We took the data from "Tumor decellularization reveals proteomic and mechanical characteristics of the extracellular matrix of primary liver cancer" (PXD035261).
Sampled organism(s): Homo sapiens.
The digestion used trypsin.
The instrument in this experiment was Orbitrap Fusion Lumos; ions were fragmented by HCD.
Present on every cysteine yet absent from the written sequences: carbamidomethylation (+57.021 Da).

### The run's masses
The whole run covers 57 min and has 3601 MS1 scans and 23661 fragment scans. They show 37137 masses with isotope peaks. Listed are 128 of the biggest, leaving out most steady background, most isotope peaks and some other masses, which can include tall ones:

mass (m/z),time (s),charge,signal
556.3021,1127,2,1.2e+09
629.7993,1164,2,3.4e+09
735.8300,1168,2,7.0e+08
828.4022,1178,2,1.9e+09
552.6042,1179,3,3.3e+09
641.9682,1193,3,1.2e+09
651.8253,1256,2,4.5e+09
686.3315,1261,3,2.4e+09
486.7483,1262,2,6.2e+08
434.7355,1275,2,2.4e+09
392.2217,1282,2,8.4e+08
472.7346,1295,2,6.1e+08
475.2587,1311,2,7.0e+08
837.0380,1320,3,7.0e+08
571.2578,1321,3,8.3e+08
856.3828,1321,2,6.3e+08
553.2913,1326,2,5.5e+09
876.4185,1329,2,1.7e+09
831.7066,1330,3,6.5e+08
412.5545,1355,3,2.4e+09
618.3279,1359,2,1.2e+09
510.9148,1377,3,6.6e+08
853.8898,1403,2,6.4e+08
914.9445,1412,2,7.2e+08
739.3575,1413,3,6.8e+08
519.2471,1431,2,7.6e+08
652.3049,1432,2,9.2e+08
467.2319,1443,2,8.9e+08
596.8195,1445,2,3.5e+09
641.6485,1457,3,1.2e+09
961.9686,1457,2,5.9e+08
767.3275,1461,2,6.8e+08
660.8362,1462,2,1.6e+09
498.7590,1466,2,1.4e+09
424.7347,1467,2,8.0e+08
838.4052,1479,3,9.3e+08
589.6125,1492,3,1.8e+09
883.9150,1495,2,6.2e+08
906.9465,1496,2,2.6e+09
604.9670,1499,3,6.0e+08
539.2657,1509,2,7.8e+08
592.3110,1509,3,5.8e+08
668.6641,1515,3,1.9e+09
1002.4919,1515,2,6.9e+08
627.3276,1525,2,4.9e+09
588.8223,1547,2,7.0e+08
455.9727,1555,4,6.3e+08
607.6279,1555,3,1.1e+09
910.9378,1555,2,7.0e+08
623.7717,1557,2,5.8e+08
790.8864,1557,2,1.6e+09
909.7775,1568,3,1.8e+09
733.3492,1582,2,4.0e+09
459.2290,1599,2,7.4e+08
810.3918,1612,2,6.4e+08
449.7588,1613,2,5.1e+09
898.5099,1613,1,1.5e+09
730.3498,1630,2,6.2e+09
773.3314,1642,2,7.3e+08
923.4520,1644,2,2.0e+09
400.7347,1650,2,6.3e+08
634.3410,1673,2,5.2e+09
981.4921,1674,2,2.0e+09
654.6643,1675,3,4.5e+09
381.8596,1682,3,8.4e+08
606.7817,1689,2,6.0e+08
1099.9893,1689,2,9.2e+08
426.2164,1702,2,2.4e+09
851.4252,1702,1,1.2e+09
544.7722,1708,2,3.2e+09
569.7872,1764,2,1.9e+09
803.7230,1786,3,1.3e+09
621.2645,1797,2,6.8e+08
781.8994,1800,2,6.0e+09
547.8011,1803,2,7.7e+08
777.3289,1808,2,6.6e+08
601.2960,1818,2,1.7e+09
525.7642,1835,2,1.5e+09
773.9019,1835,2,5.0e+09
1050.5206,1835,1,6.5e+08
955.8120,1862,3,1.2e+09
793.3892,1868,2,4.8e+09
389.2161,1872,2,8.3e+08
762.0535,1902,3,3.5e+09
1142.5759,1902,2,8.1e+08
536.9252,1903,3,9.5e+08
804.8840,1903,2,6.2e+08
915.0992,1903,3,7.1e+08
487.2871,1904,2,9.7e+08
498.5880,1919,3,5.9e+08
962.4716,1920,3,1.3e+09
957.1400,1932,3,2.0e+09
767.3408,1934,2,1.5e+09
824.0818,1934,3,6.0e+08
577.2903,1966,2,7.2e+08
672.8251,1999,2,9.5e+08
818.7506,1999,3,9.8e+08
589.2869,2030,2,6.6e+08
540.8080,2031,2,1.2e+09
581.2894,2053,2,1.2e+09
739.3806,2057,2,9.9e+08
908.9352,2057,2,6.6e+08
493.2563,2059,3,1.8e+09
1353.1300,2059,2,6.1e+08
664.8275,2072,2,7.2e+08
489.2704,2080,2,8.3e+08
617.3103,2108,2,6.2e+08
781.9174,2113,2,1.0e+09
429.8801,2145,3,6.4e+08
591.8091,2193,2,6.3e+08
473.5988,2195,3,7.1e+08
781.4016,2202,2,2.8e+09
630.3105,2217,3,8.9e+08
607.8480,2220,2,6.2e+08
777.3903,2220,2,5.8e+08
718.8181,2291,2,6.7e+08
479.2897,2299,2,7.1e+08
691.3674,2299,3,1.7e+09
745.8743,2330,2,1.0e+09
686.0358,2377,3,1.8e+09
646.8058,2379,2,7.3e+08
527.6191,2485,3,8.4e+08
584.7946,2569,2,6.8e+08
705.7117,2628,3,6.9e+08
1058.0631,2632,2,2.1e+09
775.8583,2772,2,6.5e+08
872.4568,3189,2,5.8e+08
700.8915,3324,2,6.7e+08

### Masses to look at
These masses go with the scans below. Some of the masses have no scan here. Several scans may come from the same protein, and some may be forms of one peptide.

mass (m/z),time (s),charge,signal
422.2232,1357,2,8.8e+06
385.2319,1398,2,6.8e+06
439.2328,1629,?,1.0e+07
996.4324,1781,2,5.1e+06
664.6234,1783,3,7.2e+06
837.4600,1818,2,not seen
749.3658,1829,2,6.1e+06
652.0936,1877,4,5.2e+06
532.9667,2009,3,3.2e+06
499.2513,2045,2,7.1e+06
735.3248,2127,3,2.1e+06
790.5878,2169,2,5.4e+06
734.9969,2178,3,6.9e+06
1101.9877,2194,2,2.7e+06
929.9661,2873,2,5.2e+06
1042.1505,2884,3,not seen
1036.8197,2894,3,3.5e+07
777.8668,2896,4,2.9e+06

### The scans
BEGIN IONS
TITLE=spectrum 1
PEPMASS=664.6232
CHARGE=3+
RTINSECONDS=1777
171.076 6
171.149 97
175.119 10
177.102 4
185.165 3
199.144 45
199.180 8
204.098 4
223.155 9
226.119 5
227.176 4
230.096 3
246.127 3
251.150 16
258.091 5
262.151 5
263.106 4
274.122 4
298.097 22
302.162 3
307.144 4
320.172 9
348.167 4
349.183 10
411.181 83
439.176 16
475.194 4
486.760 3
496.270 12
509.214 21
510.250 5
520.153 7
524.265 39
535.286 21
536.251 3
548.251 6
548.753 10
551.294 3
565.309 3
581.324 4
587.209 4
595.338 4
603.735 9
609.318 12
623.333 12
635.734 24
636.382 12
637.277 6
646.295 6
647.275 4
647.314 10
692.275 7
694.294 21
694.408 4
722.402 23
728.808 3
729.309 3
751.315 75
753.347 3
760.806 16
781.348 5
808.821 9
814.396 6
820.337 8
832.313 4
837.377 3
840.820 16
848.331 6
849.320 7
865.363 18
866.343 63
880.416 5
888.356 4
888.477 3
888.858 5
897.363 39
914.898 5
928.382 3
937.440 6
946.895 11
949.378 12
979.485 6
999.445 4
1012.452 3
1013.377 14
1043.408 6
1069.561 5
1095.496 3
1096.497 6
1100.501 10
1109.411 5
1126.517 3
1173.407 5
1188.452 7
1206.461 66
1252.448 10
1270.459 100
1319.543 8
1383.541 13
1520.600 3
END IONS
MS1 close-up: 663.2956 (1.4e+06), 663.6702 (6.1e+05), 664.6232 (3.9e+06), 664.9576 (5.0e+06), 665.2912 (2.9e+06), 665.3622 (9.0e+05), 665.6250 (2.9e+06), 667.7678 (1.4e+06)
Ranking:
- VVICHLPCM(+15.99)N(+0.98)GGQCSSR, 99%
Assigned peaks:
m/z 1270.459: y11
m/z 171.149: a2
m/z 411.181: int. ICH
m/z 751.315: y7
m/z 1206.461: y11-CH4SO
m/z 866.343: y8
m/z 199.144: b2
m/z 897.363: y15^2
m/z 524.265: int. ICHL
m/z 635.734: y11^2
m/z 722.402: b6
m/z 298.097: int. CH
m/z 509.214: y4
m/z 694.294: y6
m/z 865.363: y15-CH4SO^2
m/z 760.806: y13^2
m/z 840.820: y14^2
m/z 251.150: int. HL
m/z 1013.377: y9
m/z 1383.541: y12
m/z 609.318: b5
m/z 949.378: y9-CH4SO
m/z 946.895: y16^2
m/z 349.183: y3
m/z 175.119: y1
m/z 1252.448: y11-H2O
m/z 223.155: int. HL-CO
m/z 808.821: y14-CH4SO^2
m/z 603.735: y11-CH4SO^2
m/z 1319.543: y12-CH4SO
m/z 692.275: y12^2
m/z 520.153: int. PCM(+15.99)N(+0.98)
m/z 849.320: y8-NH3
m/z 979.485: b8
m/z 637.277: y5
m/z 848.331: y8-H2O
m/z 1109.411: y10-CH4SO
m/z 510.250: int. VICH
m/z 1173.407: y10
m/z 258.091: int. PC
m/z 914.898: y16-CH4SO^2
m/z 888.858: y15-NH3^2
m/z 262.151: y2
m/z 694.408: a6
m/z 832.313: y14-NH3^2
m/z 274.122: int. IC
m/z 888.356: y15-H2O^2
m/z 587.209: y10^2
m/z 581.324: a5
m/z 246.127: int. IC-CO
m/z 1520.600: y13
m/z 729.309: y13-CH4SO^2+i
m/z 1126.517: b9
m/z 230.096: int. PC-CO
m/z 728.808: y13-CH4SO^2

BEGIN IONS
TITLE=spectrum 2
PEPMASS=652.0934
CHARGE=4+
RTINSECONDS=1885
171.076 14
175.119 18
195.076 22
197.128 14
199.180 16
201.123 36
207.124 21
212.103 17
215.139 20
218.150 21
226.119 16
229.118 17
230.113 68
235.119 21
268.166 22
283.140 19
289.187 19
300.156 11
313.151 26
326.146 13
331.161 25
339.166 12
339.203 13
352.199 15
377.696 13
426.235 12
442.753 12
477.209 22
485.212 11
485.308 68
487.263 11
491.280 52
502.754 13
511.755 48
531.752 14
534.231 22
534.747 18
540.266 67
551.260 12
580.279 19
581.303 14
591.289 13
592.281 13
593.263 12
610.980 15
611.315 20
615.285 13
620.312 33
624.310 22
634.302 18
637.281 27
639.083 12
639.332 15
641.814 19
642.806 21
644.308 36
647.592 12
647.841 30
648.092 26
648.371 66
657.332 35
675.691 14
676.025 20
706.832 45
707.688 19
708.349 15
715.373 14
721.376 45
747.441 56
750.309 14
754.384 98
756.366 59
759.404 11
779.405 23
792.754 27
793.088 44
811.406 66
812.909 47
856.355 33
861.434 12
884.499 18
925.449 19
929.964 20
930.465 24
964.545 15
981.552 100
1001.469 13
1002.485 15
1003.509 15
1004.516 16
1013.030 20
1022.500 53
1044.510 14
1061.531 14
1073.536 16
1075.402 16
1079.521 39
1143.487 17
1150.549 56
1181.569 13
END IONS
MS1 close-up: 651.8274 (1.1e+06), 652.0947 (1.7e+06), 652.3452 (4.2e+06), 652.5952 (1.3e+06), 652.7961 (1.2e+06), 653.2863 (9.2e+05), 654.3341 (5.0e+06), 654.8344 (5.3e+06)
Ranking:
- TQTIHSTYSHQQVIPHVYPVAAK, 99%
Assigned peaks:
m/z 981.552: y9
m/z 485.308: y5
m/z 230.113: b2
m/z 648.371: y6
m/z 756.366: b13^2
m/z 747.441: y7
m/z 491.280: y9^2
m/z 812.909: b14^2
m/z 706.832: b12^2
m/z 721.376: y19^3
m/z 793.088: y21^3+i
m/z 201.123: y2-NH3
m/z 620.312: b16^3
m/z 647.841: precursor-NH3^4
m/z 792.754: y21^3
m/z 648.092: precursor-NH3^4+i
m/z 313.151: b3-H2O
m/z 331.161: b3
m/z 930.465: b16^2+i
m/z 268.166: int. PVA
m/z 235.119: int. PH
m/z 207.124: int. PH-CO
m/z 218.150: y2
m/z 642.806: b11^2
m/z 676.025: y18^3+i
m/z 215.139: int. TI
m/z 1013.030: y18^2
m/z 929.964: b16^2
m/z 289.187: y3
m/z 707.688: b18^3
m/z 884.499: y8
m/z 212.103: b2-H2O
m/z 1004.516: y18-NH3^2
m/z 352.199: int. TIH
m/z 675.691: y18^3
m/z 581.303: b5
m/z 197.128: int. PV
m/z 326.146: int. HST
m/z 339.203: int. PVAA
m/z 1001.469: b9-H2O
m/z 861.434: b15^2
m/z 442.753: y8^2
m/z 426.235: b4-H2O
m/z 647.592: precursor-H2O^4

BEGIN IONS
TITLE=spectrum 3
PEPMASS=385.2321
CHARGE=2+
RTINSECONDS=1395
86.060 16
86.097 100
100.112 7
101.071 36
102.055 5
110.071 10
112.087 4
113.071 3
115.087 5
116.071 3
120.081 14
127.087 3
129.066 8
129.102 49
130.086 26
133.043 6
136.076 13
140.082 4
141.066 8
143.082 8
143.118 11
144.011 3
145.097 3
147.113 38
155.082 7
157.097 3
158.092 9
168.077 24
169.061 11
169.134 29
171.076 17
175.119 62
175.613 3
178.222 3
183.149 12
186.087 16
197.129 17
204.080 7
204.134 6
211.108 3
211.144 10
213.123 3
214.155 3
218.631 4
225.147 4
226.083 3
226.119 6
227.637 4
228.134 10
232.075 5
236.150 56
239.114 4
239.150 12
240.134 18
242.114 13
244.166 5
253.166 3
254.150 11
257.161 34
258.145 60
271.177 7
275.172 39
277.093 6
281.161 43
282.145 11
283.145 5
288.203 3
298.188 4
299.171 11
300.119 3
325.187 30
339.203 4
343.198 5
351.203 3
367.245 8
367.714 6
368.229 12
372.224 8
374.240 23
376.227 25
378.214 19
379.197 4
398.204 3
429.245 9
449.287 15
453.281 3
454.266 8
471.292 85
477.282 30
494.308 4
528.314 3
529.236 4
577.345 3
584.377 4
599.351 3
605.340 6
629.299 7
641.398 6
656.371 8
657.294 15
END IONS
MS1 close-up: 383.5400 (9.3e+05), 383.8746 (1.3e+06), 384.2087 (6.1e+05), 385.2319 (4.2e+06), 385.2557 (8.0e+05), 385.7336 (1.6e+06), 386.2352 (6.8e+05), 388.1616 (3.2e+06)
Ranking:
- QGLPVQK, 99%
Assigned peaks:
m/z 86.097: imm. L/I
m/z 471.292: y4
m/z 258.145: y2-NH3
m/z 236.150: y4^2
m/z 129.102: y1-H2O
m/z 281.161: b3-H2O
m/z 275.172: y2
m/z 147.113: y1
m/z 101.071: a1
m/z 257.161: y2-H2O
m/z 477.282: b5-H2O
m/z 325.187: int. PVQ
m/z 169.134: int. PV-CO
m/z 130.086: y1-NH3
m/z 376.227: precursor-H2O^2
m/z 168.077: b2-H2O
m/z 374.240: y3
m/z 378.214: b4-H2O
m/z 197.129: int. PV
m/z 186.087: b2
m/z 183.149: int. LP-CO
m/z 282.145: b3-NH3
m/z 169.061: b2-NH3
m/z 299.171: b3
m/z 228.134: int. VQ
m/z 211.144: int. LP
m/z 158.092: a2
m/z 454.266: y4-NH3
m/z 271.177: a3
m/z 605.340: b6-H2O
m/z 641.398: y6
m/z 584.377: y5
m/z 379.197: b4-NH3
m/z 227.637: y4-NH3^2
m/z 453.281: y4-H2O

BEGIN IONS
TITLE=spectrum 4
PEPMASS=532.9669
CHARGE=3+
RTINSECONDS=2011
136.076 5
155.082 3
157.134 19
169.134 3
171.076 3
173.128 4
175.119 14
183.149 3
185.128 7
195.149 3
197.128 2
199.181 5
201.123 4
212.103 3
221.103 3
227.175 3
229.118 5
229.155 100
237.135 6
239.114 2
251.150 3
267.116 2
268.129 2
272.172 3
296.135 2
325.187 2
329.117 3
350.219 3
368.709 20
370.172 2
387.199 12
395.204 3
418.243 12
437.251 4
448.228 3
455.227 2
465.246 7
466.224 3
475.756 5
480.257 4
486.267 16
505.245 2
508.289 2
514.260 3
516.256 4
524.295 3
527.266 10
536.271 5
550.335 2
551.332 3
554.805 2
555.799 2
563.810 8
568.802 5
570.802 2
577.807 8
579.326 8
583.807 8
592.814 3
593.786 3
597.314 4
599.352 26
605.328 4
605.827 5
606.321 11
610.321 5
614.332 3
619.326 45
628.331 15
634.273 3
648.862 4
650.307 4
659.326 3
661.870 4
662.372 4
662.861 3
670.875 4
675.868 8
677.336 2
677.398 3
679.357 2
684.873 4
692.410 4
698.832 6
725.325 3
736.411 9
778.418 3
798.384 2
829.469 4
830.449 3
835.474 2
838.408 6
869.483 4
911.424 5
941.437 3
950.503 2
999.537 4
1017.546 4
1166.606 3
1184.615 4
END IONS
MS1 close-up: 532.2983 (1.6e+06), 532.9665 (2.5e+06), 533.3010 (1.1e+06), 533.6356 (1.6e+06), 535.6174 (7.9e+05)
Ranking:
- ALGTHVIHSTHTLPL, 99%
Assigned peaks:
m/z 229.155: y2
m/z 619.326: b12-H2O^2
m/z 157.134: a2
m/z 628.331: b12^2
m/z 577.807: b11^2
m/z 675.868: b13-H2O^2
m/z 579.326: b6
m/z 185.128: b2
m/z 568.802: b11-H2O^2
m/z 684.873: b13^2
m/z 692.410: b7
m/z 999.537: b10-H2O
m/z 829.469: b8
m/z 437.251: int. VIHS
m/z 480.257: b5
m/z 1017.546: b10
m/z 350.219: int. HVI
m/z 551.332: a6
m/z 395.204: int. GTHV
m/z 296.135: int. GTH
m/z 325.187: b4-H2O

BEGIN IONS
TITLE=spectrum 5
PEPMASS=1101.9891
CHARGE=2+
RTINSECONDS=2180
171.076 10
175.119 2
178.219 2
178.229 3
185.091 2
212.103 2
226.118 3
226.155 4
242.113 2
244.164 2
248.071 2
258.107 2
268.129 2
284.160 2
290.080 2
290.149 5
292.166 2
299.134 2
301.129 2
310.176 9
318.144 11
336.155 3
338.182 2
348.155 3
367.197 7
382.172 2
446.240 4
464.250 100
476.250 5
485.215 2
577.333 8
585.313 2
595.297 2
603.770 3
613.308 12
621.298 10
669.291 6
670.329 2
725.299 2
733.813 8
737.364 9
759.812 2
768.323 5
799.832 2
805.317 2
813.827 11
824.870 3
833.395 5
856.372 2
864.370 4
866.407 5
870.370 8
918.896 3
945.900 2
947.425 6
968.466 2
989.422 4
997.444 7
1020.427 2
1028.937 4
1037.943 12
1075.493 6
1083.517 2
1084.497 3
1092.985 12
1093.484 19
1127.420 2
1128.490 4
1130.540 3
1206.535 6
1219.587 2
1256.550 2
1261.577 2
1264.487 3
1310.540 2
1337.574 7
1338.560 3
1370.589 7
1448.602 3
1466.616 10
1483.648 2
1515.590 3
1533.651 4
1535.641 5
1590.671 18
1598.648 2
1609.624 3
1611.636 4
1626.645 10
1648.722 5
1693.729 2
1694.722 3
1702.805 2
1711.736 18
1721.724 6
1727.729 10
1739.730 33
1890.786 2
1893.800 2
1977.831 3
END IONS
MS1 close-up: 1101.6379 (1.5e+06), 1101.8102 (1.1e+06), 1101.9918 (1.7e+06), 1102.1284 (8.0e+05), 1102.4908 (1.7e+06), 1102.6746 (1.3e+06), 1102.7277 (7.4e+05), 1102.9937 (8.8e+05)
Ranking:
- KPSYHGYNQMMECLPGYK, 99%
Assigned peaks:
m/z 464.250: y4
m/z 1739.730: b14
m/z 1093.484: precursor-NH3^2
m/z 1590.671: y13
m/z 1711.736: a14
m/z 1092.985: precursor-H2O^2
m/z 613.308: b5
m/z 1037.943: y17^2
m/z 318.144: int. PGY
m/z 813.827: b13^2
m/z 1626.645: b13
m/z 1727.729: y14
m/z 1466.616: b12
m/z 737.364: y6
m/z 310.176: y2
m/z 733.813: b12^2
m/z 577.333: y5
m/z 870.370: b14^2
m/z 1337.574: b11
m/z 367.197: y3
m/z 997.444: y8
m/z 1370.589: y11
m/z 669.291: b11^2
m/z 1075.493: b9
m/z 1206.535: b10
m/z 1721.724: b14-H2O
m/z 476.250: b4
m/z 866.407: y7
m/z 833.395: b7
m/z 989.422: y16^2
m/z 226.155: b2
m/z 1028.937: b17^2
m/z 446.240: y4-H2O
m/z 1128.490: y9
m/z 1533.651: y12
m/z 864.370: y14^2
m/z 603.770: b10^2
m/z 1977.831: y16
m/z 1448.602: b12-H2O
m/z 918.896: b15^2
m/z 348.155: int. PSY
m/z 1609.624: b13-NH3
m/z 595.297: b5-H2O
m/z 670.329: b6
m/z 585.313: a5
m/z 725.299: b12-NH3^2
m/z 945.900: y15^2
m/z 485.215: int. PSYH
m/z 1598.648: a13
m/z 290.080: int. EC
m/z 1890.786: y15
m/z 1893.800: b16
m/z 292.166: y2-H2O
m/z 301.129: int. YH
m/z 805.317: b13-NH3^2
m/z 1256.550: y10
m/z 1020.427: b17-NH3^2
m/z 185.091: int. PS

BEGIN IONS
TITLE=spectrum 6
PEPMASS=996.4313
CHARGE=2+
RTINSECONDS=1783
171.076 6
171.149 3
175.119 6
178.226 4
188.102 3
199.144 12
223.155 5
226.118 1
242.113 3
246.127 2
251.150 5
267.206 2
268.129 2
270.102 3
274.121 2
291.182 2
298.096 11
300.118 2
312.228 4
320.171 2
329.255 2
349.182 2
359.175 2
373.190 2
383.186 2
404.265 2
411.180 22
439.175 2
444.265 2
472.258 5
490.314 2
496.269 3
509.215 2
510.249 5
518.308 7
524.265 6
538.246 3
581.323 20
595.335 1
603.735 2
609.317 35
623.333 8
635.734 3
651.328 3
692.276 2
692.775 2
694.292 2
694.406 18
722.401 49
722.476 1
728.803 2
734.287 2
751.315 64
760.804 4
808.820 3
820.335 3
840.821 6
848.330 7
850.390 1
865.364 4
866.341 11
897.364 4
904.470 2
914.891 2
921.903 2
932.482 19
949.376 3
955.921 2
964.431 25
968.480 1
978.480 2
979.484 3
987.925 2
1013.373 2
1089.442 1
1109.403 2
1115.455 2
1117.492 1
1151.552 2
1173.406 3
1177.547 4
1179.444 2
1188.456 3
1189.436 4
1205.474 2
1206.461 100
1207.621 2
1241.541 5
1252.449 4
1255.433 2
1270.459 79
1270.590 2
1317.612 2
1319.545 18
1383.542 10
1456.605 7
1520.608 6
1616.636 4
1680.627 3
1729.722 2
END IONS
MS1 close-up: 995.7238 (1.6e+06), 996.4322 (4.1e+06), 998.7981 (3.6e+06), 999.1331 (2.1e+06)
Same neutral mass as scan 1, at another charge and at about the same time. Recurring here: scan 1's y11, y11^2, y12, y12^2, y13, y13^2, y14^2 and y15^2.
Ranking:
- VVICHLPCM(+15.99)N(+0.98)GGQCSSR, 99%
Assigned peaks:
m/z 1206.461: y11-CH4SO
m/z 1270.459: y11
m/z 751.315: y7
m/z 722.401: b6
m/z 609.317: b5
m/z 964.431: precursor-CH4SO^2
m/z 411.180: int. ICH
m/z 581.323: a5
m/z 694.406: a6
m/z 1319.545: y12-CH4SO
m/z 199.144: b2
m/z 866.341: y8
m/z 298.096: int. CH
m/z 1383.542: y12
m/z 1456.605: y13-CH4SO
m/z 848.330: y8-H2O
m/z 524.265: int. ICHL
m/z 840.821: y14^2
m/z 175.119: y1
m/z 1520.608: y13
m/z 251.150: int. HL
m/z 1241.541: b10
m/z 472.258: b4
m/z 510.249: int. VICH
m/z 223.155: int. HL-CO
m/z 760.804: y13^2
m/z 312.228: b3
m/z 1616.636: y14-CH4SO
m/z 1252.449: y11-H2O
m/z 897.364: y15^2
m/z 865.364: y15-CH4SO^2
m/z 1177.547: b10-CH4SO
m/z 171.149: a2
m/z 635.734: y11^2
m/z 808.820: y14-CH4SO^2
m/z 979.484: b8
m/z 270.102: int. CH-CO
m/z 1680.627: y14
m/z 949.376: y9-CH4SO
m/z 1173.406: y10
m/z 1109.403: y10-CH4SO
m/z 274.121: int. IC
m/z 509.215: y4
m/z 728.803: y13-CH4SO^2
m/z 694.292: y6
m/z 1729.722: y15-CH4SO
m/z 734.287: y7-NH3
m/z 987.925: precursor-NH3^2
m/z 246.127: int. IC-CO
m/z 692.775: y12^2+i
m/z 444.265: a4
m/z 373.190: int. VIC
m/z 349.182: y3
m/z 692.276: y12^2
m/z 603.735: y11-CH4SO^2
m/z 1013.373: y9

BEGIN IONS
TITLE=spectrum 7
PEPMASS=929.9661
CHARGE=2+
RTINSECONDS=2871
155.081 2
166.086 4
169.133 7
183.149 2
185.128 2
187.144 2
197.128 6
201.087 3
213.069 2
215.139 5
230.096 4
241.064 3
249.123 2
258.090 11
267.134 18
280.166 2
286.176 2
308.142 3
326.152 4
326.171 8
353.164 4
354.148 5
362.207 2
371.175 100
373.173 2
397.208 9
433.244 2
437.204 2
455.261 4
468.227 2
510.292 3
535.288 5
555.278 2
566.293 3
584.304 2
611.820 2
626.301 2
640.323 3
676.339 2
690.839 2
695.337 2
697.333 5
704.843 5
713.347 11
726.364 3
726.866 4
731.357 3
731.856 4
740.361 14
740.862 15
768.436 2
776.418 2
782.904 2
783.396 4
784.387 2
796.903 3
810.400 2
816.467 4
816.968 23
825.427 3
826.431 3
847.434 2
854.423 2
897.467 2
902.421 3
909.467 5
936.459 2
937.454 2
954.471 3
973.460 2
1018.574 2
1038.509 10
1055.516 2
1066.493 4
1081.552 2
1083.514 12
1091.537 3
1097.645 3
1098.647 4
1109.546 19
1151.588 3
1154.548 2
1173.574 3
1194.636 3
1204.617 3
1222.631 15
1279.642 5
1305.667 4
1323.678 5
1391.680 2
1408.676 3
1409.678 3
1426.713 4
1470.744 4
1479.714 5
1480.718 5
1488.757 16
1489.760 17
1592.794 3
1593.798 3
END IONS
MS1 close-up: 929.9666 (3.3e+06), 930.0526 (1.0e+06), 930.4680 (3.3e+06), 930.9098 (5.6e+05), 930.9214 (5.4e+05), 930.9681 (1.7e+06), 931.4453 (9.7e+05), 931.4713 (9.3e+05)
Ranking:
- CPLPGTAKEEPVEALTF, 99%
Assigned peaks:
m/z 371.175: b3
m/z 267.134: y2
m/z 1489.760: y14+i
m/z 1488.757: y14
m/z 740.862: b14^2+i
m/z 740.361: b14^2
m/z 1083.514: b10
m/z 258.090: b2
m/z 397.208: int. PVEA
m/z 326.171: int. EPV
m/z 169.133: int. PV-CO
m/z 197.128: int. PV
m/z 704.843: b13^2
m/z 1480.718: b14+i
m/z 1479.714: b14
m/z 697.333: b7
m/z 215.139: int. LT
m/z 1279.642: b12
m/z 1066.493: b10-NH3
m/z 353.164: b3-H2O
m/z 455.261: int. PGTAK
m/z 230.096: a2
m/z 731.856: b14-H2O^2+i
m/z 166.086: y1
m/z 1470.744: y14-H2O
m/z 1409.678: b13+i
m/z 1408.676: b13
m/z 1593.798: b15+i
m/z 954.471: b9
m/z 796.903: b15^2
m/z 1592.794: b15
m/z 731.357: b14-H2O^2
m/z 825.427: b8
m/z 201.087: int. EA
m/z 510.292: int. PVEAL
m/z 640.323: b12^2
m/z 776.418: y7
m/z 249.123: y2-H2O
m/z 187.144: int. LT-CO
m/z 468.227: b4
m/z 286.176: int. ALT
m/z 155.081: int. PG
m/z 433.244: y4-H2O
m/z 362.207: y3-H2O
m/z 626.301: b6
m/z 847.434: b16^2
m/z 1055.516: a10
m/z 936.459: b9-H2O
m/z 185.128: int. AL
m/z 584.304: int. PGTAKE

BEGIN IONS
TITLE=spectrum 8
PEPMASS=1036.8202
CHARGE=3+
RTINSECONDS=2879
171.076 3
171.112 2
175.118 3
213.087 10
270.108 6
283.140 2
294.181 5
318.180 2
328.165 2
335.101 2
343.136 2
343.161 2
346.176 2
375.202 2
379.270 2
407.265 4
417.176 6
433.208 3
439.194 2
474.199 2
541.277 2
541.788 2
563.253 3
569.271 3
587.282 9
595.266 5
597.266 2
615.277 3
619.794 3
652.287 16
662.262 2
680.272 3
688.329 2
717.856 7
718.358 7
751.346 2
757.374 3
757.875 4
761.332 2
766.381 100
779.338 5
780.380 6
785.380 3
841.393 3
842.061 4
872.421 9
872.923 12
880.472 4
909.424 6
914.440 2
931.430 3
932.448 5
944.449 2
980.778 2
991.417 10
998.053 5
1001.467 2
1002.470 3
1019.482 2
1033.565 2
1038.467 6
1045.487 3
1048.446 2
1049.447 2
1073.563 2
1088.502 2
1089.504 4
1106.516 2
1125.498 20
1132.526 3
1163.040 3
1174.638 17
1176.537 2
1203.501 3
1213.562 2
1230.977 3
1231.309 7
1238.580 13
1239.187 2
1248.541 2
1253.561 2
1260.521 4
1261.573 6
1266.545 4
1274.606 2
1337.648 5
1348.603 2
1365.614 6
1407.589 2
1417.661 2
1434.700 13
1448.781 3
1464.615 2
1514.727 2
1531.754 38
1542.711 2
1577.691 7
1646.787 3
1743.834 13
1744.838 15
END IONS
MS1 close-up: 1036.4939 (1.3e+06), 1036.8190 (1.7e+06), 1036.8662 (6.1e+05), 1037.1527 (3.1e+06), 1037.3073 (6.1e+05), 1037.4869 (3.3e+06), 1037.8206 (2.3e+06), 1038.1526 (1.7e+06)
Ranking:
- IGFGPDPTFSSCVPDPPVISEEKGPCYR, 99%
Assigned peaks:
m/z 766.381: y13^2
m/z 1531.754: y13
m/z 1125.498: y9
m/z 652.287: y5
m/z 1744.838: y15+i
m/z 1434.700: y12
m/z 1743.834: y15
m/z 1238.580: y10
m/z 872.923: y15^2+i
m/z 213.087: int. PD
m/z 872.421: y15^2
m/z 587.282: b6
m/z 718.358: y12^2+i
m/z 717.856: y12^2
m/z 1577.691: b15
m/z 1038.467: y8
m/z 780.380: y6
m/z 909.424: y7
m/z 1365.614: b13
m/z 270.108: int. GPD
m/z 417.176: int. FGPD
m/z 932.448: b9
m/z 294.181: int. PPV
m/z 1337.648: y11
m/z 595.266: y4
m/z 407.265: int. PPVI
m/z 757.875: y13-NH3^2
m/z 1266.545: b12
m/z 569.271: b6-H2O
m/z 785.380: b8
m/z 175.118: y1
m/z 680.272: int. PTFSSC
m/z 757.374: y13-H2O^2
m/z 563.253: y9^2
m/z 1045.487: y18^2
m/z 433.208: int. PTFS
m/z 619.794: y10^2
m/z 1646.787: y14
m/z 1019.482: b10
m/z 1514.727: y13-NH3
m/z 318.180: b3
m/z 375.202: b4
m/z 1088.502: b11-H2O
m/z 171.112: b2
m/z 335.101: int. SSC
m/z 914.440: b9-H2O
m/z 1106.516: b11
m/z 1248.541: b12-H2O
m/z 346.176: int. PTF
m/z 1001.467: b10-H2O
m/z 328.165: int. PTF-H2O

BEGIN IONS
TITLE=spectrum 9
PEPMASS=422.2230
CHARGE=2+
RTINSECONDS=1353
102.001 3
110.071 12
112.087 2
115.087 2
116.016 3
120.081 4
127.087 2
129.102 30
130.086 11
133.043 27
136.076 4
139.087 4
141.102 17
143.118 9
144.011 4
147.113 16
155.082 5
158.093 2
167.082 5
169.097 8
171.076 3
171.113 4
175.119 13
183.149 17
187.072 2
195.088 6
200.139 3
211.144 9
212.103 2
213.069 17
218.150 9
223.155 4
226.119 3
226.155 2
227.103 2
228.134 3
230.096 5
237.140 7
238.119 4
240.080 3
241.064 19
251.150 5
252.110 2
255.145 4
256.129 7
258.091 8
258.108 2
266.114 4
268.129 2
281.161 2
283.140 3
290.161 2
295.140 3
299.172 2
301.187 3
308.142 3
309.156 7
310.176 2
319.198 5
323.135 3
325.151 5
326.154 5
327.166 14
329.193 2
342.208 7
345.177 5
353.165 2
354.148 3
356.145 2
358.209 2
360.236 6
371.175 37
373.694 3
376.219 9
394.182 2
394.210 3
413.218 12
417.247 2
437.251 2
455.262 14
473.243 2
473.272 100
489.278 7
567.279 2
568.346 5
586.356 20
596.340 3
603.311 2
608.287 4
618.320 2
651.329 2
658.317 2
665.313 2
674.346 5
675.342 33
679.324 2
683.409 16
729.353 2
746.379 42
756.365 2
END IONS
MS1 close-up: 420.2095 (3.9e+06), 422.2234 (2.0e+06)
Compared with scan 7, this peptide measures about 1015.49 Da lighter. Recurring here: that scan's b2 and b3. Shifted by that mass: scan 7's y14 to 473.272 (y5 here).
Ranking:
- CPLPGTAK, 99%
Assigned peaks:
m/z 473.272: y5
m/z 371.175: b3
m/z 129.102: y1-H2O
m/z 133.043: a1
m/z 586.356: y6
m/z 183.149: int. PL-CO
m/z 147.113: y1
m/z 683.409: y7
m/z 455.262: y5-H2O
m/z 327.166: int. PGTA
m/z 413.218: precursor-H2O^2
m/z 130.086: y1-NH3
m/z 376.219: y4
m/z 218.150: y2
m/z 211.144: int. PL
m/z 258.091: b2
m/z 256.129: int. PGT
m/z 237.140: y5^2
m/z 342.208: y7^2
m/z 230.096: a2
m/z 155.082: int. PG
m/z 319.198: y3
m/z 568.346: y6-H2O
m/z 238.119: int. PGT-H2O
m/z 608.287: b6-H2O
m/z 240.080: b2-H2O
m/z 301.187: y3-H2O
m/z 228.134: y5-H2O^2
m/z 200.139: y2-H2O
m/z 358.209: y4-H2O
m/z 353.165: b3-H2O
m/z 679.324: b7-H2O
m/z 127.087: int. PG-CO

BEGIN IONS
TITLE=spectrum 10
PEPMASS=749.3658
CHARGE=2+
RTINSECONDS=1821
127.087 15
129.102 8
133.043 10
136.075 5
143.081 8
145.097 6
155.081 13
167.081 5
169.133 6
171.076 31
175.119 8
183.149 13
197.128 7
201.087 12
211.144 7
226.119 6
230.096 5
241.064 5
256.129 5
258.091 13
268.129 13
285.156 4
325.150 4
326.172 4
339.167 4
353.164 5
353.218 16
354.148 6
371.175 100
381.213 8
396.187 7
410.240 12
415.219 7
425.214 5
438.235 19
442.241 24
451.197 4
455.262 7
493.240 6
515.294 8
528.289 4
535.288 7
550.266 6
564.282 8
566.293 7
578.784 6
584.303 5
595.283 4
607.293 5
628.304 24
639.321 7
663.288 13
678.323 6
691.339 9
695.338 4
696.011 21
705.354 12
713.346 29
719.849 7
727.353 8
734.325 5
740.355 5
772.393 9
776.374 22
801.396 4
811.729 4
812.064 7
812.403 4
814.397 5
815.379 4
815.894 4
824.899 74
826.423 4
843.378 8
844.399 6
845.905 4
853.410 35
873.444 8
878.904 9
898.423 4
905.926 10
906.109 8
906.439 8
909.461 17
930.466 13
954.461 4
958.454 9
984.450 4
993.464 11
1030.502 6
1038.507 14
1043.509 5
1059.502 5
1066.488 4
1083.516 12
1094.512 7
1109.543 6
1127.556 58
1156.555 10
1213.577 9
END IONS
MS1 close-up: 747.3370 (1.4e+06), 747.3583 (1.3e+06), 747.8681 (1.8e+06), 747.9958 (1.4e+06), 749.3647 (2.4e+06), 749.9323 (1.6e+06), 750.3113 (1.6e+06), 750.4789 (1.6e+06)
Relative to scan 7, this peptide measures about 361.20 Da lighter. Recurring here: that scan's b2, b3, b9 and b10. Shifted by that mass: scan 7's y7 to 415.219 (y4 here), y14 to 1127.556 (y11 here).
Ranking:
- CPLPGTAKEEPVEA, 90%
Assigned peaks:
m/z 371.175: b3
m/z 1127.556: y11
m/z 258.091: b2
m/z 201.087: y2-H2O
m/z 1083.516: b10
m/z 133.043: a1
m/z 564.282: y11^2
m/z 415.219: y4
m/z 455.262: int. PGTAK
m/z 1109.543: y11-H2O
m/z 1030.502: y10
m/z 584.303: int. PGTAKE
m/z 230.096: a2
m/z 353.164: b3-H2O
m/z 740.355: precursor-H2O^2
m/z 256.129: int. PGT
m/z 801.396: y7
m/z 326.172: int. EPV
m/z 1066.488: b10-NH3
m/z 954.461: b9

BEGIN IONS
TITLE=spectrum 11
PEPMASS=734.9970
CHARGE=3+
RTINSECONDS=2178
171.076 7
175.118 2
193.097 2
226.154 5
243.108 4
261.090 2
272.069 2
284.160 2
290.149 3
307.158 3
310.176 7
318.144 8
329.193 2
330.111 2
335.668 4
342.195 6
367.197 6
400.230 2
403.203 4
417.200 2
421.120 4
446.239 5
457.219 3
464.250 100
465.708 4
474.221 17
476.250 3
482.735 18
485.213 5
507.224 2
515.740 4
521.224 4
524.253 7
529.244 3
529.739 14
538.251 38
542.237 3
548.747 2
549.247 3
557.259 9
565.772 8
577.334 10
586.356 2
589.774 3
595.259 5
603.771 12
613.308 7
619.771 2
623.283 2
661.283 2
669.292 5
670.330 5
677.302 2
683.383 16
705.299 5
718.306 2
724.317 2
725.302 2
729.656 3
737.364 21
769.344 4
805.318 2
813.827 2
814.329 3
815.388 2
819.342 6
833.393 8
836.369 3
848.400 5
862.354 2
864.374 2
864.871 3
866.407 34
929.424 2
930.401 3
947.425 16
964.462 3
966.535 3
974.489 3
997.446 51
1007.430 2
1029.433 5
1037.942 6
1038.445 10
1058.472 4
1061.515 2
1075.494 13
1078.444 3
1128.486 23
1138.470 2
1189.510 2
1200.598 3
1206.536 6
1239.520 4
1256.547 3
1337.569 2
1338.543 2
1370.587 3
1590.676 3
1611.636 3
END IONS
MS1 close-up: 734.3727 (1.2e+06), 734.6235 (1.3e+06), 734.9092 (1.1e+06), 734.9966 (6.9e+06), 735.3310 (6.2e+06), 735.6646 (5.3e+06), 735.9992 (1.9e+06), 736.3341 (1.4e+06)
The same neutral mass as scan 5, in a different charge state and at about the same time. The peaks in common include that scan's y7, y8, y9, y10, y11, y13, y14^2 and y17^2.
Ranking:
- KPSYHGYNQMMECLPGYK, 99%
Assigned peaks:
m/z 464.250: y4
m/z 997.446: y8
m/z 538.251: b9^2
m/z 866.407: y7
m/z 1128.486: y9
m/z 737.364: y6
m/z 474.221: b8^2
m/z 529.739: b9-NH3^2
m/z 1075.494: b9
m/z 603.771: b10^2
m/z 577.334: y5
m/z 1038.445: y17^2+i
m/z 318.144: int. PGY
m/z 833.393: b7
m/z 613.308: b5
m/z 310.176: y2
m/z 367.197: y3
m/z 1206.536: b10
m/z 1037.942: y17^2
m/z 226.154: b2
m/z 848.400: y7-H2O
m/z 485.213: int. PSYH
m/z 669.292: b11^2
m/z 446.239: y4-H2O
m/z 1029.433: y17-NH3^2
m/z 670.330: b6
m/z 595.259: b10-NH3^2
m/z 705.299: int. PSYHGY
m/z 243.108: int. NQ
m/z 1239.520: y10-NH3
m/z 1058.472: b9-NH3
m/z 465.708: b8-NH3^2
m/z 421.120: int. MEC
m/z 335.668: b6^2
m/z 476.250: b4
m/z 930.401: b8-NH3
m/z 542.237: int. PSYHG
m/z 1370.587: y11
m/z 307.158: b5^2
m/z 814.329: b13^2+i
m/z 1256.547: y10
m/z 1590.676: y13
m/z 864.871: y14^2+i
m/z 529.244: b9-H2O^2
m/z 619.771: y10-H2O^2
m/z 261.090: int. ME
m/z 813.827: b13^2
m/z 725.302: b12-NH3^2
m/z 1337.569: b11
m/z 929.424: b8-H2O
m/z 864.374: y14^2
m/z 417.200: b7^2
m/z 815.388: b7-H2O
m/z 1189.510: b10-NH3
m/z 805.318: b13-NH3^2

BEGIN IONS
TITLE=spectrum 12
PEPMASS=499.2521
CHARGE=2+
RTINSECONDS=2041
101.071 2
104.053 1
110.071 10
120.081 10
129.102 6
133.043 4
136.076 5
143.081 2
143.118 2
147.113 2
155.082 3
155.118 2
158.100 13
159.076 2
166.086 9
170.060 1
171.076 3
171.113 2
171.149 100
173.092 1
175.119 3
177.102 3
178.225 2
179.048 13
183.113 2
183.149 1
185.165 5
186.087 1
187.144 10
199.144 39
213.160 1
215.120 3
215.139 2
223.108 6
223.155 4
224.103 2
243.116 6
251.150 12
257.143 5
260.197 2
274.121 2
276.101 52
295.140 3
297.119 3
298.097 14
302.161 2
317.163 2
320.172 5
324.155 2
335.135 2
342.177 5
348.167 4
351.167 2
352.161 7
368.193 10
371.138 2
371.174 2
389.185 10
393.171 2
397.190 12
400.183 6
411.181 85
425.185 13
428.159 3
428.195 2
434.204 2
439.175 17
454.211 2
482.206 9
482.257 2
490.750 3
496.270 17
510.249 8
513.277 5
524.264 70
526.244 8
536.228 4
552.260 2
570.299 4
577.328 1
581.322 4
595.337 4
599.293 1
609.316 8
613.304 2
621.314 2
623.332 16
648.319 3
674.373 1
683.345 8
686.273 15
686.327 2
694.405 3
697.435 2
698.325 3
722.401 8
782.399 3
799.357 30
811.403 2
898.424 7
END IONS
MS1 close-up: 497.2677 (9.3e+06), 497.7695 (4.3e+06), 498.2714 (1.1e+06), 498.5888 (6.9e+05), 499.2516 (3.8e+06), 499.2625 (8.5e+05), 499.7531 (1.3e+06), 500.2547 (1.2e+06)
Relative to scan 1, this peptide measures about 994.36 Da lighter. Shared peaks include scan 1's b2, b5 and b6. Shifted by that mass, divided by the ion's charge: scan 1's y10 to 179.048 (y1 here), y11 to 276.101 (y2 here), y12 to 389.185 (y3 here), y13 to 526.244 (y4 here), y15^2 to 400.183 (y6^2 here).
Ranking:
- VVICHLPC, 99%
Assigned peaks:
m/z 171.149: a2
m/z 411.181: int. ICH
m/z 524.264: int. ICHL
m/z 276.101: y2
m/z 199.144: b2
m/z 799.357: y6
m/z 686.273: y5
m/z 179.048: y1
m/z 110.071: imm. H
m/z 389.185: y3
m/z 510.249: int. VICH
m/z 722.401: b6
m/z 609.316: b5
m/z 526.244: y4
m/z 898.424: y7
m/z 400.183: y6^2
m/z 581.322: a5
m/z 133.043: imm. C(cam)
m/z 694.405: a6
m/z 371.174: y3-H2O

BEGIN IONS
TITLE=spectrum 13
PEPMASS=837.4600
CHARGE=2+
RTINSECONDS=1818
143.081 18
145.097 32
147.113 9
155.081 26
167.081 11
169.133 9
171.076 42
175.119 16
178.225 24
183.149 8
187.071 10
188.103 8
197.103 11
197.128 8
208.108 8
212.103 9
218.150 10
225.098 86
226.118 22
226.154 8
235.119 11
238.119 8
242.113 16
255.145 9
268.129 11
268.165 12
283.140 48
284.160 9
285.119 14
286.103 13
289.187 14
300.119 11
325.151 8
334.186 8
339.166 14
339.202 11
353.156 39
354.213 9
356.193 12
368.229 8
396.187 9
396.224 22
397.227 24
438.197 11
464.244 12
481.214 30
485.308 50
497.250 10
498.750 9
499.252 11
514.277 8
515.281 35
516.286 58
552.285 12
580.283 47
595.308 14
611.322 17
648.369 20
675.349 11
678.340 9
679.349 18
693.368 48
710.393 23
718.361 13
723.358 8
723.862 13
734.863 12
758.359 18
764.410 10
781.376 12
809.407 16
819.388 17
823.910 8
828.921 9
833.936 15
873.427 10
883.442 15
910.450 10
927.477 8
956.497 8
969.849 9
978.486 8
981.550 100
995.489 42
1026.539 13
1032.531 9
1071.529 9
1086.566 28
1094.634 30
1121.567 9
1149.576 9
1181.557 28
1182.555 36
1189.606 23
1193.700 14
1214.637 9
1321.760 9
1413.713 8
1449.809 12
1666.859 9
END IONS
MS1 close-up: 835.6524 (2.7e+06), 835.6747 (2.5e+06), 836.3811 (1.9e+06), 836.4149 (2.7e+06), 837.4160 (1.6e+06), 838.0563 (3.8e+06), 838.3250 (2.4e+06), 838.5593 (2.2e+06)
Compared with scan 2, the neutral mass is about 931.44 Da lighter. The peaks in common include scan 2's y2, y3, y5, y6 and y9. Moved by the same mass, divided by the ion's charge: that scan's b16^2 to 464.244 (b8^2 here).
Ranking:
- SHQQVIPHVYPVAAK, 99%
Assigned peaks:
m/z 981.550: y9
m/z 225.098: b2
m/z 485.308: y5
m/z 693.368: b6
m/z 580.283: b5
m/z 353.156: b3
m/z 481.214: b4
m/z 1094.634: y10
m/z 1189.606: b10
m/z 648.369: y6
m/z 289.187: y3
m/z 595.308: b10^2
m/z 1193.700: y11
m/z 1026.539: b9
m/z 356.193: int. QQV
m/z 1449.809: y13
m/z 464.244: b8^2
m/z 552.285: a5
m/z 268.165: int. PVA
m/z 197.103: a2
m/z 339.202: int. PVAA
m/z 218.150: y2
m/z 764.410: b14^2
m/z 497.250: int. PHVY
m/z 910.450: b8-NH3
m/z 1321.760: y12
m/z 147.113: y1
m/z 334.186: int. PHV
m/z 927.477: b8

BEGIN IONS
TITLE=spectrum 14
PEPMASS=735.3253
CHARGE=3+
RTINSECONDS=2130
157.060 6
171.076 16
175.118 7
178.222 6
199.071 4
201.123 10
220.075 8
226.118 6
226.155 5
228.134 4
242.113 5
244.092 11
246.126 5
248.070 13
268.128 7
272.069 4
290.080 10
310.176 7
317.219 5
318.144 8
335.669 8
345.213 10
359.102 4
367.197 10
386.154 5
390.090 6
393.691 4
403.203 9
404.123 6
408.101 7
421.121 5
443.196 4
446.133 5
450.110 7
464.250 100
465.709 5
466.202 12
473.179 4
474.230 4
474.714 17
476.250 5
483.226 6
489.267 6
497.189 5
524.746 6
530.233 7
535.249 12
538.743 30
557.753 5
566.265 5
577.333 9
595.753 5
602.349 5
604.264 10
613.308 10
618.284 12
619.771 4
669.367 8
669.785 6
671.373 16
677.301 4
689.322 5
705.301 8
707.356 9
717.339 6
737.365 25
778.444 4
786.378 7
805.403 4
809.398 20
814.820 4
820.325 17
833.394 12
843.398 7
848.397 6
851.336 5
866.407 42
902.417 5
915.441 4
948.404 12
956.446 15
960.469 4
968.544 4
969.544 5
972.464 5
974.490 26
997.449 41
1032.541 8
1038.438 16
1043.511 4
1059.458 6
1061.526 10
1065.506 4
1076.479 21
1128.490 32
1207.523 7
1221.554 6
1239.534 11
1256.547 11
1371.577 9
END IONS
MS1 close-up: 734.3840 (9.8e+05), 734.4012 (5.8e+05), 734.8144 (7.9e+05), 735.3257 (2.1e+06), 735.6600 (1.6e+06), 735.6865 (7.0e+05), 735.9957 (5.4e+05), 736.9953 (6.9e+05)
Compared with scan 11, this peptide measures about 0.98 Da heavier. Recurring here: that scan's y3, y4, y5, y6, y7, y8, y9 and y10. Moved by the same mass, divided by the ion's charge: that scan's b8^2 to 474.714, b9 to 1076.479, b9^2 to 538.743, b10 to 1207.523, b10^2 to 604.264.
Ranking:
- KPSYHGYN(+0.98)QMMECLPGYK, 99%
Assigned peaks:
m/z 464.250: y4
m/z 866.407: y7
m/z 997.449: y8
m/z 1128.490: y9
m/z 538.743: b9^2
m/z 737.365: y6
m/z 1076.479: b9
m/z 474.714: b8^2
m/z 1038.438: y17^2
m/z 833.394: b7
m/z 466.202: b8-NH3^2
m/z 1256.547: y10
m/z 244.092: int. N(+0.98)Q
m/z 290.080: int. EC
m/z 367.197: y3
m/z 613.308: b5
m/z 604.264: b10^2
m/z 577.333: y5
m/z 1371.577: y11
m/z 318.144: int. PGY
m/z 705.301: int. PSYHGY
m/z 335.669: b6^2
m/z 530.233: b9-NH3^2
m/z 1207.523: b10
m/z 310.176: y2
m/z 669.785: b11^2
m/z 848.397: y7-H2O
m/z 1059.458: b9-NH3
m/z 226.155: b2
m/z 465.709: b8-H2O^2
m/z 595.753: b10-NH3^2
m/z 476.250: b4
m/z 421.121: int. MEC
m/z 805.403: a7
m/z 272.069: int. EC-H2O
m/z 619.771: y10-H2O^2
m/z 473.179: int. HGYN(+0.98)

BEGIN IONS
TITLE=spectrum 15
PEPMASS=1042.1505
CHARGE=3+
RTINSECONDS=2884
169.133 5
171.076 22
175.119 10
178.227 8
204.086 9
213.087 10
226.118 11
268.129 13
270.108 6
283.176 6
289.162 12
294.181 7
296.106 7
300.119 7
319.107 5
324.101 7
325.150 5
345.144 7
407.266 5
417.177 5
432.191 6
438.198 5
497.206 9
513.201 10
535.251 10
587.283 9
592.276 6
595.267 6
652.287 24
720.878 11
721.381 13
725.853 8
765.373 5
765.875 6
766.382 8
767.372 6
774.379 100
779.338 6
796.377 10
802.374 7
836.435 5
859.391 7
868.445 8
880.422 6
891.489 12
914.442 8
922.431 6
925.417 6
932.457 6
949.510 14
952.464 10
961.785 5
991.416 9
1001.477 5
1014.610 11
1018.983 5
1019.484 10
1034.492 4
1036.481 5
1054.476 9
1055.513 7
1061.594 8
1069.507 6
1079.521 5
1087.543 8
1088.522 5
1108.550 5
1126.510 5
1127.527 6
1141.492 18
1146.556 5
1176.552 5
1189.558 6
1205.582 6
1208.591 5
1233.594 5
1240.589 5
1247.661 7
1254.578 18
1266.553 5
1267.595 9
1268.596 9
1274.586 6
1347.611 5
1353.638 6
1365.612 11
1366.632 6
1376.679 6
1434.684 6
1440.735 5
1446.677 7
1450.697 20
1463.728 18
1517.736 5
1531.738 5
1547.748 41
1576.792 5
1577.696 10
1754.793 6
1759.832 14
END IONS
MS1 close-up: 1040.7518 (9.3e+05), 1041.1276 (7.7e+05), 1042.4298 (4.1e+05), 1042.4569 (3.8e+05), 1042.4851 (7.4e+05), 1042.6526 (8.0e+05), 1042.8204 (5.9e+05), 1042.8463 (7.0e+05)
Ranking: no peptide assigned

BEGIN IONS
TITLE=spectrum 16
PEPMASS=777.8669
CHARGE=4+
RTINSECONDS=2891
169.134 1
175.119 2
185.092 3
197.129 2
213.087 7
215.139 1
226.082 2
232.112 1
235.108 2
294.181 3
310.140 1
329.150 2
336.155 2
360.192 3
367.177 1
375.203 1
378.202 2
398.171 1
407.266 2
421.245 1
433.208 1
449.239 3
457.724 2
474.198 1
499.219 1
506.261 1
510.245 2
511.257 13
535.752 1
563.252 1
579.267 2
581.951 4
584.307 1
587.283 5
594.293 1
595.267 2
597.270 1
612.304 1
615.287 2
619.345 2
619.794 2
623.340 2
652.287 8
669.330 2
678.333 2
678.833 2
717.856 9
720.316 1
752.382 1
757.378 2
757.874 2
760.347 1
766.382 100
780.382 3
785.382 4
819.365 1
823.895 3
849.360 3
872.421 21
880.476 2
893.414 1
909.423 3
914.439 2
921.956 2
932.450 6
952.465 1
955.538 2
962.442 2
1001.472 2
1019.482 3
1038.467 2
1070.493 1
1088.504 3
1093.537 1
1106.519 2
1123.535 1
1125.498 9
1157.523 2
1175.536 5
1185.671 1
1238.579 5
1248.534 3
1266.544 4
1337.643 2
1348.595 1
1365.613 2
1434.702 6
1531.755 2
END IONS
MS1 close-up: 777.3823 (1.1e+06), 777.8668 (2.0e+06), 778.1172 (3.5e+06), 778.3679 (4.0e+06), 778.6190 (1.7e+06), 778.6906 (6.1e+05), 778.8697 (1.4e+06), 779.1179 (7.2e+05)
Same neutral mass as scan 8, in a different charge state and at about the same time. The peaks in common include scan 8's y10, y10^2, y11, y12, y12^2, y13, y13^2 and y15^2.
Ranking:
- IGFGPDPTFSSCVPDPPVISEEKGPCYR, 99%
Assigned peaks:
m/z 766.382: y13^2
m/z 872.421: y15^2
m/z 511.257: y13^3
m/z 717.856: y12^2
m/z 1125.498: y9
m/z 652.287: y5
m/z 213.087: int. PD
m/z 932.450: b9
m/z 1434.702: y12
m/z 1238.579: y10
m/z 587.283: b6
m/z 1266.544: b12
m/z 785.382: b8
m/z 581.951: y15^3
m/z 823.895: y14^2
m/z 780.382: y6
m/z 294.181: int. PPV
m/z 185.092: int. PD-CO
m/z 1019.482: b10
m/z 909.423: y7
m/z 1088.504: b11-H2O
m/z 1248.534: b12-H2O
m/z 1531.755: y13
m/z 1001.472: b10-H2O
m/z 407.266: int. PPVI
m/z 757.874: y13-NH3^2
m/z 1365.613: b13
m/z 921.956: y16^2
m/z 914.439: b9-H2O
m/z 1337.643: y11
m/z 595.267: y4
m/z 669.330: y11^2
m/z 619.794: y10^2
m/z 1106.519: b11
m/z 235.108: int. FS
m/z 757.378: y13-H2O^2
m/z 1038.467: y8
m/z 619.345: int. PDPPVI
m/z 336.155: int. TFS
m/z 197.129: int. VP
m/z 175.119: y1
m/z 623.340: int. PPVISE
m/z 506.261: int. PDPPV
m/z 375.203: b4
m/z 310.140: int. PDP
m/z 169.134: int. VP-CO
m/z 563.252: y9^2
m/z 433.208: int. PTFS
Likely co-fragmented peptide: MQQNIQELEEQLEEEESAR [z=3] - b5 615.287, y6 720.316, y7 849.360, y8 962.442

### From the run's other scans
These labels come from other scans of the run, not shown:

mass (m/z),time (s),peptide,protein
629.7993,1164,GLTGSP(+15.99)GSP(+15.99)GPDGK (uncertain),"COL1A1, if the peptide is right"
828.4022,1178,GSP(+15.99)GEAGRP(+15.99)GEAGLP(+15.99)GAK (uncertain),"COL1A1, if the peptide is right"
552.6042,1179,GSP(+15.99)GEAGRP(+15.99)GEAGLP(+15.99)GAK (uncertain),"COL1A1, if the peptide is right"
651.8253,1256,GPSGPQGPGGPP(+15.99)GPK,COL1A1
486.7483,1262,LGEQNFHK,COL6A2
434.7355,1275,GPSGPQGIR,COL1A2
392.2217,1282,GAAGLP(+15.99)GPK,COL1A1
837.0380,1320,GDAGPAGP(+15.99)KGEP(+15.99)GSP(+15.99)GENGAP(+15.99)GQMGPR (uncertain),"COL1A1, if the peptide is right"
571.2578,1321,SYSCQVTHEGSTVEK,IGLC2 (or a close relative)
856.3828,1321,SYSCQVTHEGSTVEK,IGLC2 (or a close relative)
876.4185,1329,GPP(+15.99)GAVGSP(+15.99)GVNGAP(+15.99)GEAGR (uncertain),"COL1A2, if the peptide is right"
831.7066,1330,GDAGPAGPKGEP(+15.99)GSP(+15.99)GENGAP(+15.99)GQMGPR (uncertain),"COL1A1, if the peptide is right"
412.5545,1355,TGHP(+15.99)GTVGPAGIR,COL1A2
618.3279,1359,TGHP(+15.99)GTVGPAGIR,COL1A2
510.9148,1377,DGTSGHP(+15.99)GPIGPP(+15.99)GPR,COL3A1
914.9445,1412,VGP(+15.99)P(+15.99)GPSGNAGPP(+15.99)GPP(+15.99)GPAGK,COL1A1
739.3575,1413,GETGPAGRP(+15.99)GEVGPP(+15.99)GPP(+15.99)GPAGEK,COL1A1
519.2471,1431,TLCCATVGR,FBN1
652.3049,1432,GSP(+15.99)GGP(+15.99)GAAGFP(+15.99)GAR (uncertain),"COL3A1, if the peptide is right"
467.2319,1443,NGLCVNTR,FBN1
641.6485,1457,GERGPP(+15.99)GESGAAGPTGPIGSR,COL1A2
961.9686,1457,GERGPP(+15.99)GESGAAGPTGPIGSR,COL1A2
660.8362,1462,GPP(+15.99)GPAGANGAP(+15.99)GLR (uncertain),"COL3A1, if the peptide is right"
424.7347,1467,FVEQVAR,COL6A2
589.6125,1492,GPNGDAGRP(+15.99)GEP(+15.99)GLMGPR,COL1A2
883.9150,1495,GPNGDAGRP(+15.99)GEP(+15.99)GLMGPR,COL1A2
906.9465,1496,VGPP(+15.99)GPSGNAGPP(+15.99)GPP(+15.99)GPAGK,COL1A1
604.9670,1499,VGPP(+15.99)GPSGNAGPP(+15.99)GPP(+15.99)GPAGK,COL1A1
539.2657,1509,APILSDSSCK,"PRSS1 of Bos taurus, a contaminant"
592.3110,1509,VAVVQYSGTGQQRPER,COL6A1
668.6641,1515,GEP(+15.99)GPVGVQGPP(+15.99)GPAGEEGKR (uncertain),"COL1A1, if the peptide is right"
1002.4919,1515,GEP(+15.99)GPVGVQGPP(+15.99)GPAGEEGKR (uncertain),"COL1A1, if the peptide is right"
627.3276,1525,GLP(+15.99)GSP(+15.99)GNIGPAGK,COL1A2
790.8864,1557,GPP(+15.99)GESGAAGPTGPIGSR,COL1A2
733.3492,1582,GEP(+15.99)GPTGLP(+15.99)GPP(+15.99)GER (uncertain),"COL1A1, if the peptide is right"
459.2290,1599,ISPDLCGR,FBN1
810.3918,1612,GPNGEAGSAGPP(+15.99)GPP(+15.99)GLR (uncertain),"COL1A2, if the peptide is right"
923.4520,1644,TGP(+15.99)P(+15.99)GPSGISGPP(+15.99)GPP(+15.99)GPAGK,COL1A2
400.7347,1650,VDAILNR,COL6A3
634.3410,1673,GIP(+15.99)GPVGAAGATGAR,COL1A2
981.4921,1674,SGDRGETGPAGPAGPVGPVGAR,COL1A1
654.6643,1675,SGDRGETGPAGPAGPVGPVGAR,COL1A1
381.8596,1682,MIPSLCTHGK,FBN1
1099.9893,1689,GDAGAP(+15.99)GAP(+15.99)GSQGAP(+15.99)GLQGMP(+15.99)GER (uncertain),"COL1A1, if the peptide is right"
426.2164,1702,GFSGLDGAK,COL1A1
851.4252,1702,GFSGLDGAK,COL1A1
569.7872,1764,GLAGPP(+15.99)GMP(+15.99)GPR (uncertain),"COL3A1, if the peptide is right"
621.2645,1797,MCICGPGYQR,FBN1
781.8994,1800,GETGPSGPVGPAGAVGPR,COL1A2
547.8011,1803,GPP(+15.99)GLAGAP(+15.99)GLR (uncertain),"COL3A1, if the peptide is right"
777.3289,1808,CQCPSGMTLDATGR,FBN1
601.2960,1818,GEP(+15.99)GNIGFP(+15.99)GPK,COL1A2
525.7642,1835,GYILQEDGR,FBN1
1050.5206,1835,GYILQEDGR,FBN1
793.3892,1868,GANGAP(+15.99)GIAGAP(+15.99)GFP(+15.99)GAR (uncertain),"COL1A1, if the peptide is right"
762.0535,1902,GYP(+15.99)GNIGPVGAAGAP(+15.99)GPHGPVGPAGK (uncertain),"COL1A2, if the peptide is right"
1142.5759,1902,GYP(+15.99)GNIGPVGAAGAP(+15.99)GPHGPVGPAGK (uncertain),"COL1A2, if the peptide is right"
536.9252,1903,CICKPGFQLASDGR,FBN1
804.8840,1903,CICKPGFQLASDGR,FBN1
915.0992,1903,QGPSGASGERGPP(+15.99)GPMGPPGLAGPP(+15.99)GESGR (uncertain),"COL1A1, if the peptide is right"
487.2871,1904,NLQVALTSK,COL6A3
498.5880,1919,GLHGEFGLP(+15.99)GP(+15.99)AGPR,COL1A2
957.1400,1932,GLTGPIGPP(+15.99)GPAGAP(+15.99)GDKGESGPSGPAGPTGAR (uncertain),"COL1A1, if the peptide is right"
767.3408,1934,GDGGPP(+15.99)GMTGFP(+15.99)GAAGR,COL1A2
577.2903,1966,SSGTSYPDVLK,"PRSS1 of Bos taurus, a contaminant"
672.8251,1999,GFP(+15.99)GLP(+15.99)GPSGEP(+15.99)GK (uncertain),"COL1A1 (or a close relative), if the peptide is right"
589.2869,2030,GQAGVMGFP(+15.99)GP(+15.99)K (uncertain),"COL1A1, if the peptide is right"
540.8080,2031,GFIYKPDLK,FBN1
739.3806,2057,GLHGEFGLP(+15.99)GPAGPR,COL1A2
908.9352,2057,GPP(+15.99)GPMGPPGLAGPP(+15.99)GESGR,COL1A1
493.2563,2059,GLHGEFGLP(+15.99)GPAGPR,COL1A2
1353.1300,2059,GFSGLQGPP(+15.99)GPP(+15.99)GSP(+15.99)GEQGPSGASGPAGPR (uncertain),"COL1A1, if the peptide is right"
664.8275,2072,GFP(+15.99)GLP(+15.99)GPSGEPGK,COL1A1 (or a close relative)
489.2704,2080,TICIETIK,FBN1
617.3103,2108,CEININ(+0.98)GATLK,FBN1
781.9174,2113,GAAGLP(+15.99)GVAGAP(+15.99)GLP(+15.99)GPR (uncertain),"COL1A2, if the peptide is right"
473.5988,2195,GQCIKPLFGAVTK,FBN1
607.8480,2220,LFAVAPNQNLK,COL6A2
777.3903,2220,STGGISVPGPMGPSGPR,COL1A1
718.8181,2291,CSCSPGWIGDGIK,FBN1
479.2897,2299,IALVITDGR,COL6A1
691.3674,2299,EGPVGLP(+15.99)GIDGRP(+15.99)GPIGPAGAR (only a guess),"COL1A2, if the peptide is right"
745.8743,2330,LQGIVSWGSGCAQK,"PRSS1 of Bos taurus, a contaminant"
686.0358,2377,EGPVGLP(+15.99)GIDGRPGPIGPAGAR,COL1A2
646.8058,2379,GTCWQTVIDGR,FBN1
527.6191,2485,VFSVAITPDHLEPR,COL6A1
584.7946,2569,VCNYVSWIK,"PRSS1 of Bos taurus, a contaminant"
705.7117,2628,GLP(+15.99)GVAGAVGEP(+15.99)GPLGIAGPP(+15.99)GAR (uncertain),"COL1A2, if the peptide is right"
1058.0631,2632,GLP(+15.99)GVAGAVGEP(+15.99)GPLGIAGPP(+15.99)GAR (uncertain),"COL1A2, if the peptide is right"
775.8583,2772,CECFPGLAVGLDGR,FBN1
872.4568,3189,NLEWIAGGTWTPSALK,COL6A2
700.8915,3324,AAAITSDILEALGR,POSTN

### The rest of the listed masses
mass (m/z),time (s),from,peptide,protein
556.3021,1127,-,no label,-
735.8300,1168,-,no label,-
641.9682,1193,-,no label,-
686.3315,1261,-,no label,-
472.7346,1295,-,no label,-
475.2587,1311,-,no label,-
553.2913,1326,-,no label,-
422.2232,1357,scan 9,CPLPGTAK,a variant or close relative of LTBP1
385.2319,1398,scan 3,QGLPVQK,LTBP1
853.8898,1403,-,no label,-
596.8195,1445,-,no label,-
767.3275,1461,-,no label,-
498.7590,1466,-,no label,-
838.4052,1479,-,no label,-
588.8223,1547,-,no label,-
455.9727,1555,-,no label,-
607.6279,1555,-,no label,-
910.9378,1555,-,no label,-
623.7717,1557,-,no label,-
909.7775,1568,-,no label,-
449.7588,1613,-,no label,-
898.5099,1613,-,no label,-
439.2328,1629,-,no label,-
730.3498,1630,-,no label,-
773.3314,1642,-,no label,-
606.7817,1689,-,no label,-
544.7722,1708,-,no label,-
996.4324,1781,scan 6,VVICHLPCM(+15.99)N(+0.98)GGQCSSR,LTBP1
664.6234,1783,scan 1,VVICHLPCM(+15.99)N(+0.98)GGQCSSR,LTBP1
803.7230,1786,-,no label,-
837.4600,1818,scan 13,SHQQVIPHVYPVAAK,LTBP1
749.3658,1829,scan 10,CPLPGTAKEEPVEA,a variant or close relative of LTBP1
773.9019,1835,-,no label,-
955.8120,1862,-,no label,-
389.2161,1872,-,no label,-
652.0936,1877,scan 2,TQTIHSTYSHQQVIPHVYPVAAK,LTBP1
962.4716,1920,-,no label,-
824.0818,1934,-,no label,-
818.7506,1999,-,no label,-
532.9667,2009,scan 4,ALGTHVIHSTHTLPL,LTBP1
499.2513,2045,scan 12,VVICHLPC,LTBP1
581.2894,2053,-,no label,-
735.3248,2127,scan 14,KPSYHGYN(+0.98)QMMECLPGYK,LTBP1
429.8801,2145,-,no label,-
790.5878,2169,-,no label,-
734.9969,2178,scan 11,KPSYHGYNQMMECLPGYK,LTBP1
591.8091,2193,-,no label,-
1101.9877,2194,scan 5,KPSYHGYNQMMECLPGYK,LTBP1
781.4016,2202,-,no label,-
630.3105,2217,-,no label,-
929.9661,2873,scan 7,CPLPGTAKEEPVEALTF,a variant or close relative of LTBP1
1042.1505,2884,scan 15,no label,-
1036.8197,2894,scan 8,IGFGPDPTFSSCVPDPPVISEEKGPCYR,LTBP1
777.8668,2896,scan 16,IGFGPDPTFSSCVPDPPVISEEKGPCYR,LTBP1

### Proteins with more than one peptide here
- Scans 1, 2, 3, 4, 5, 6, 7, 8, 9, 10, 11, 12, 13, 14 and 16: 11 peptides of Latent-transforming growth factor beta-binding protein 1 (LTBP1, Q14766) or of its close relatives.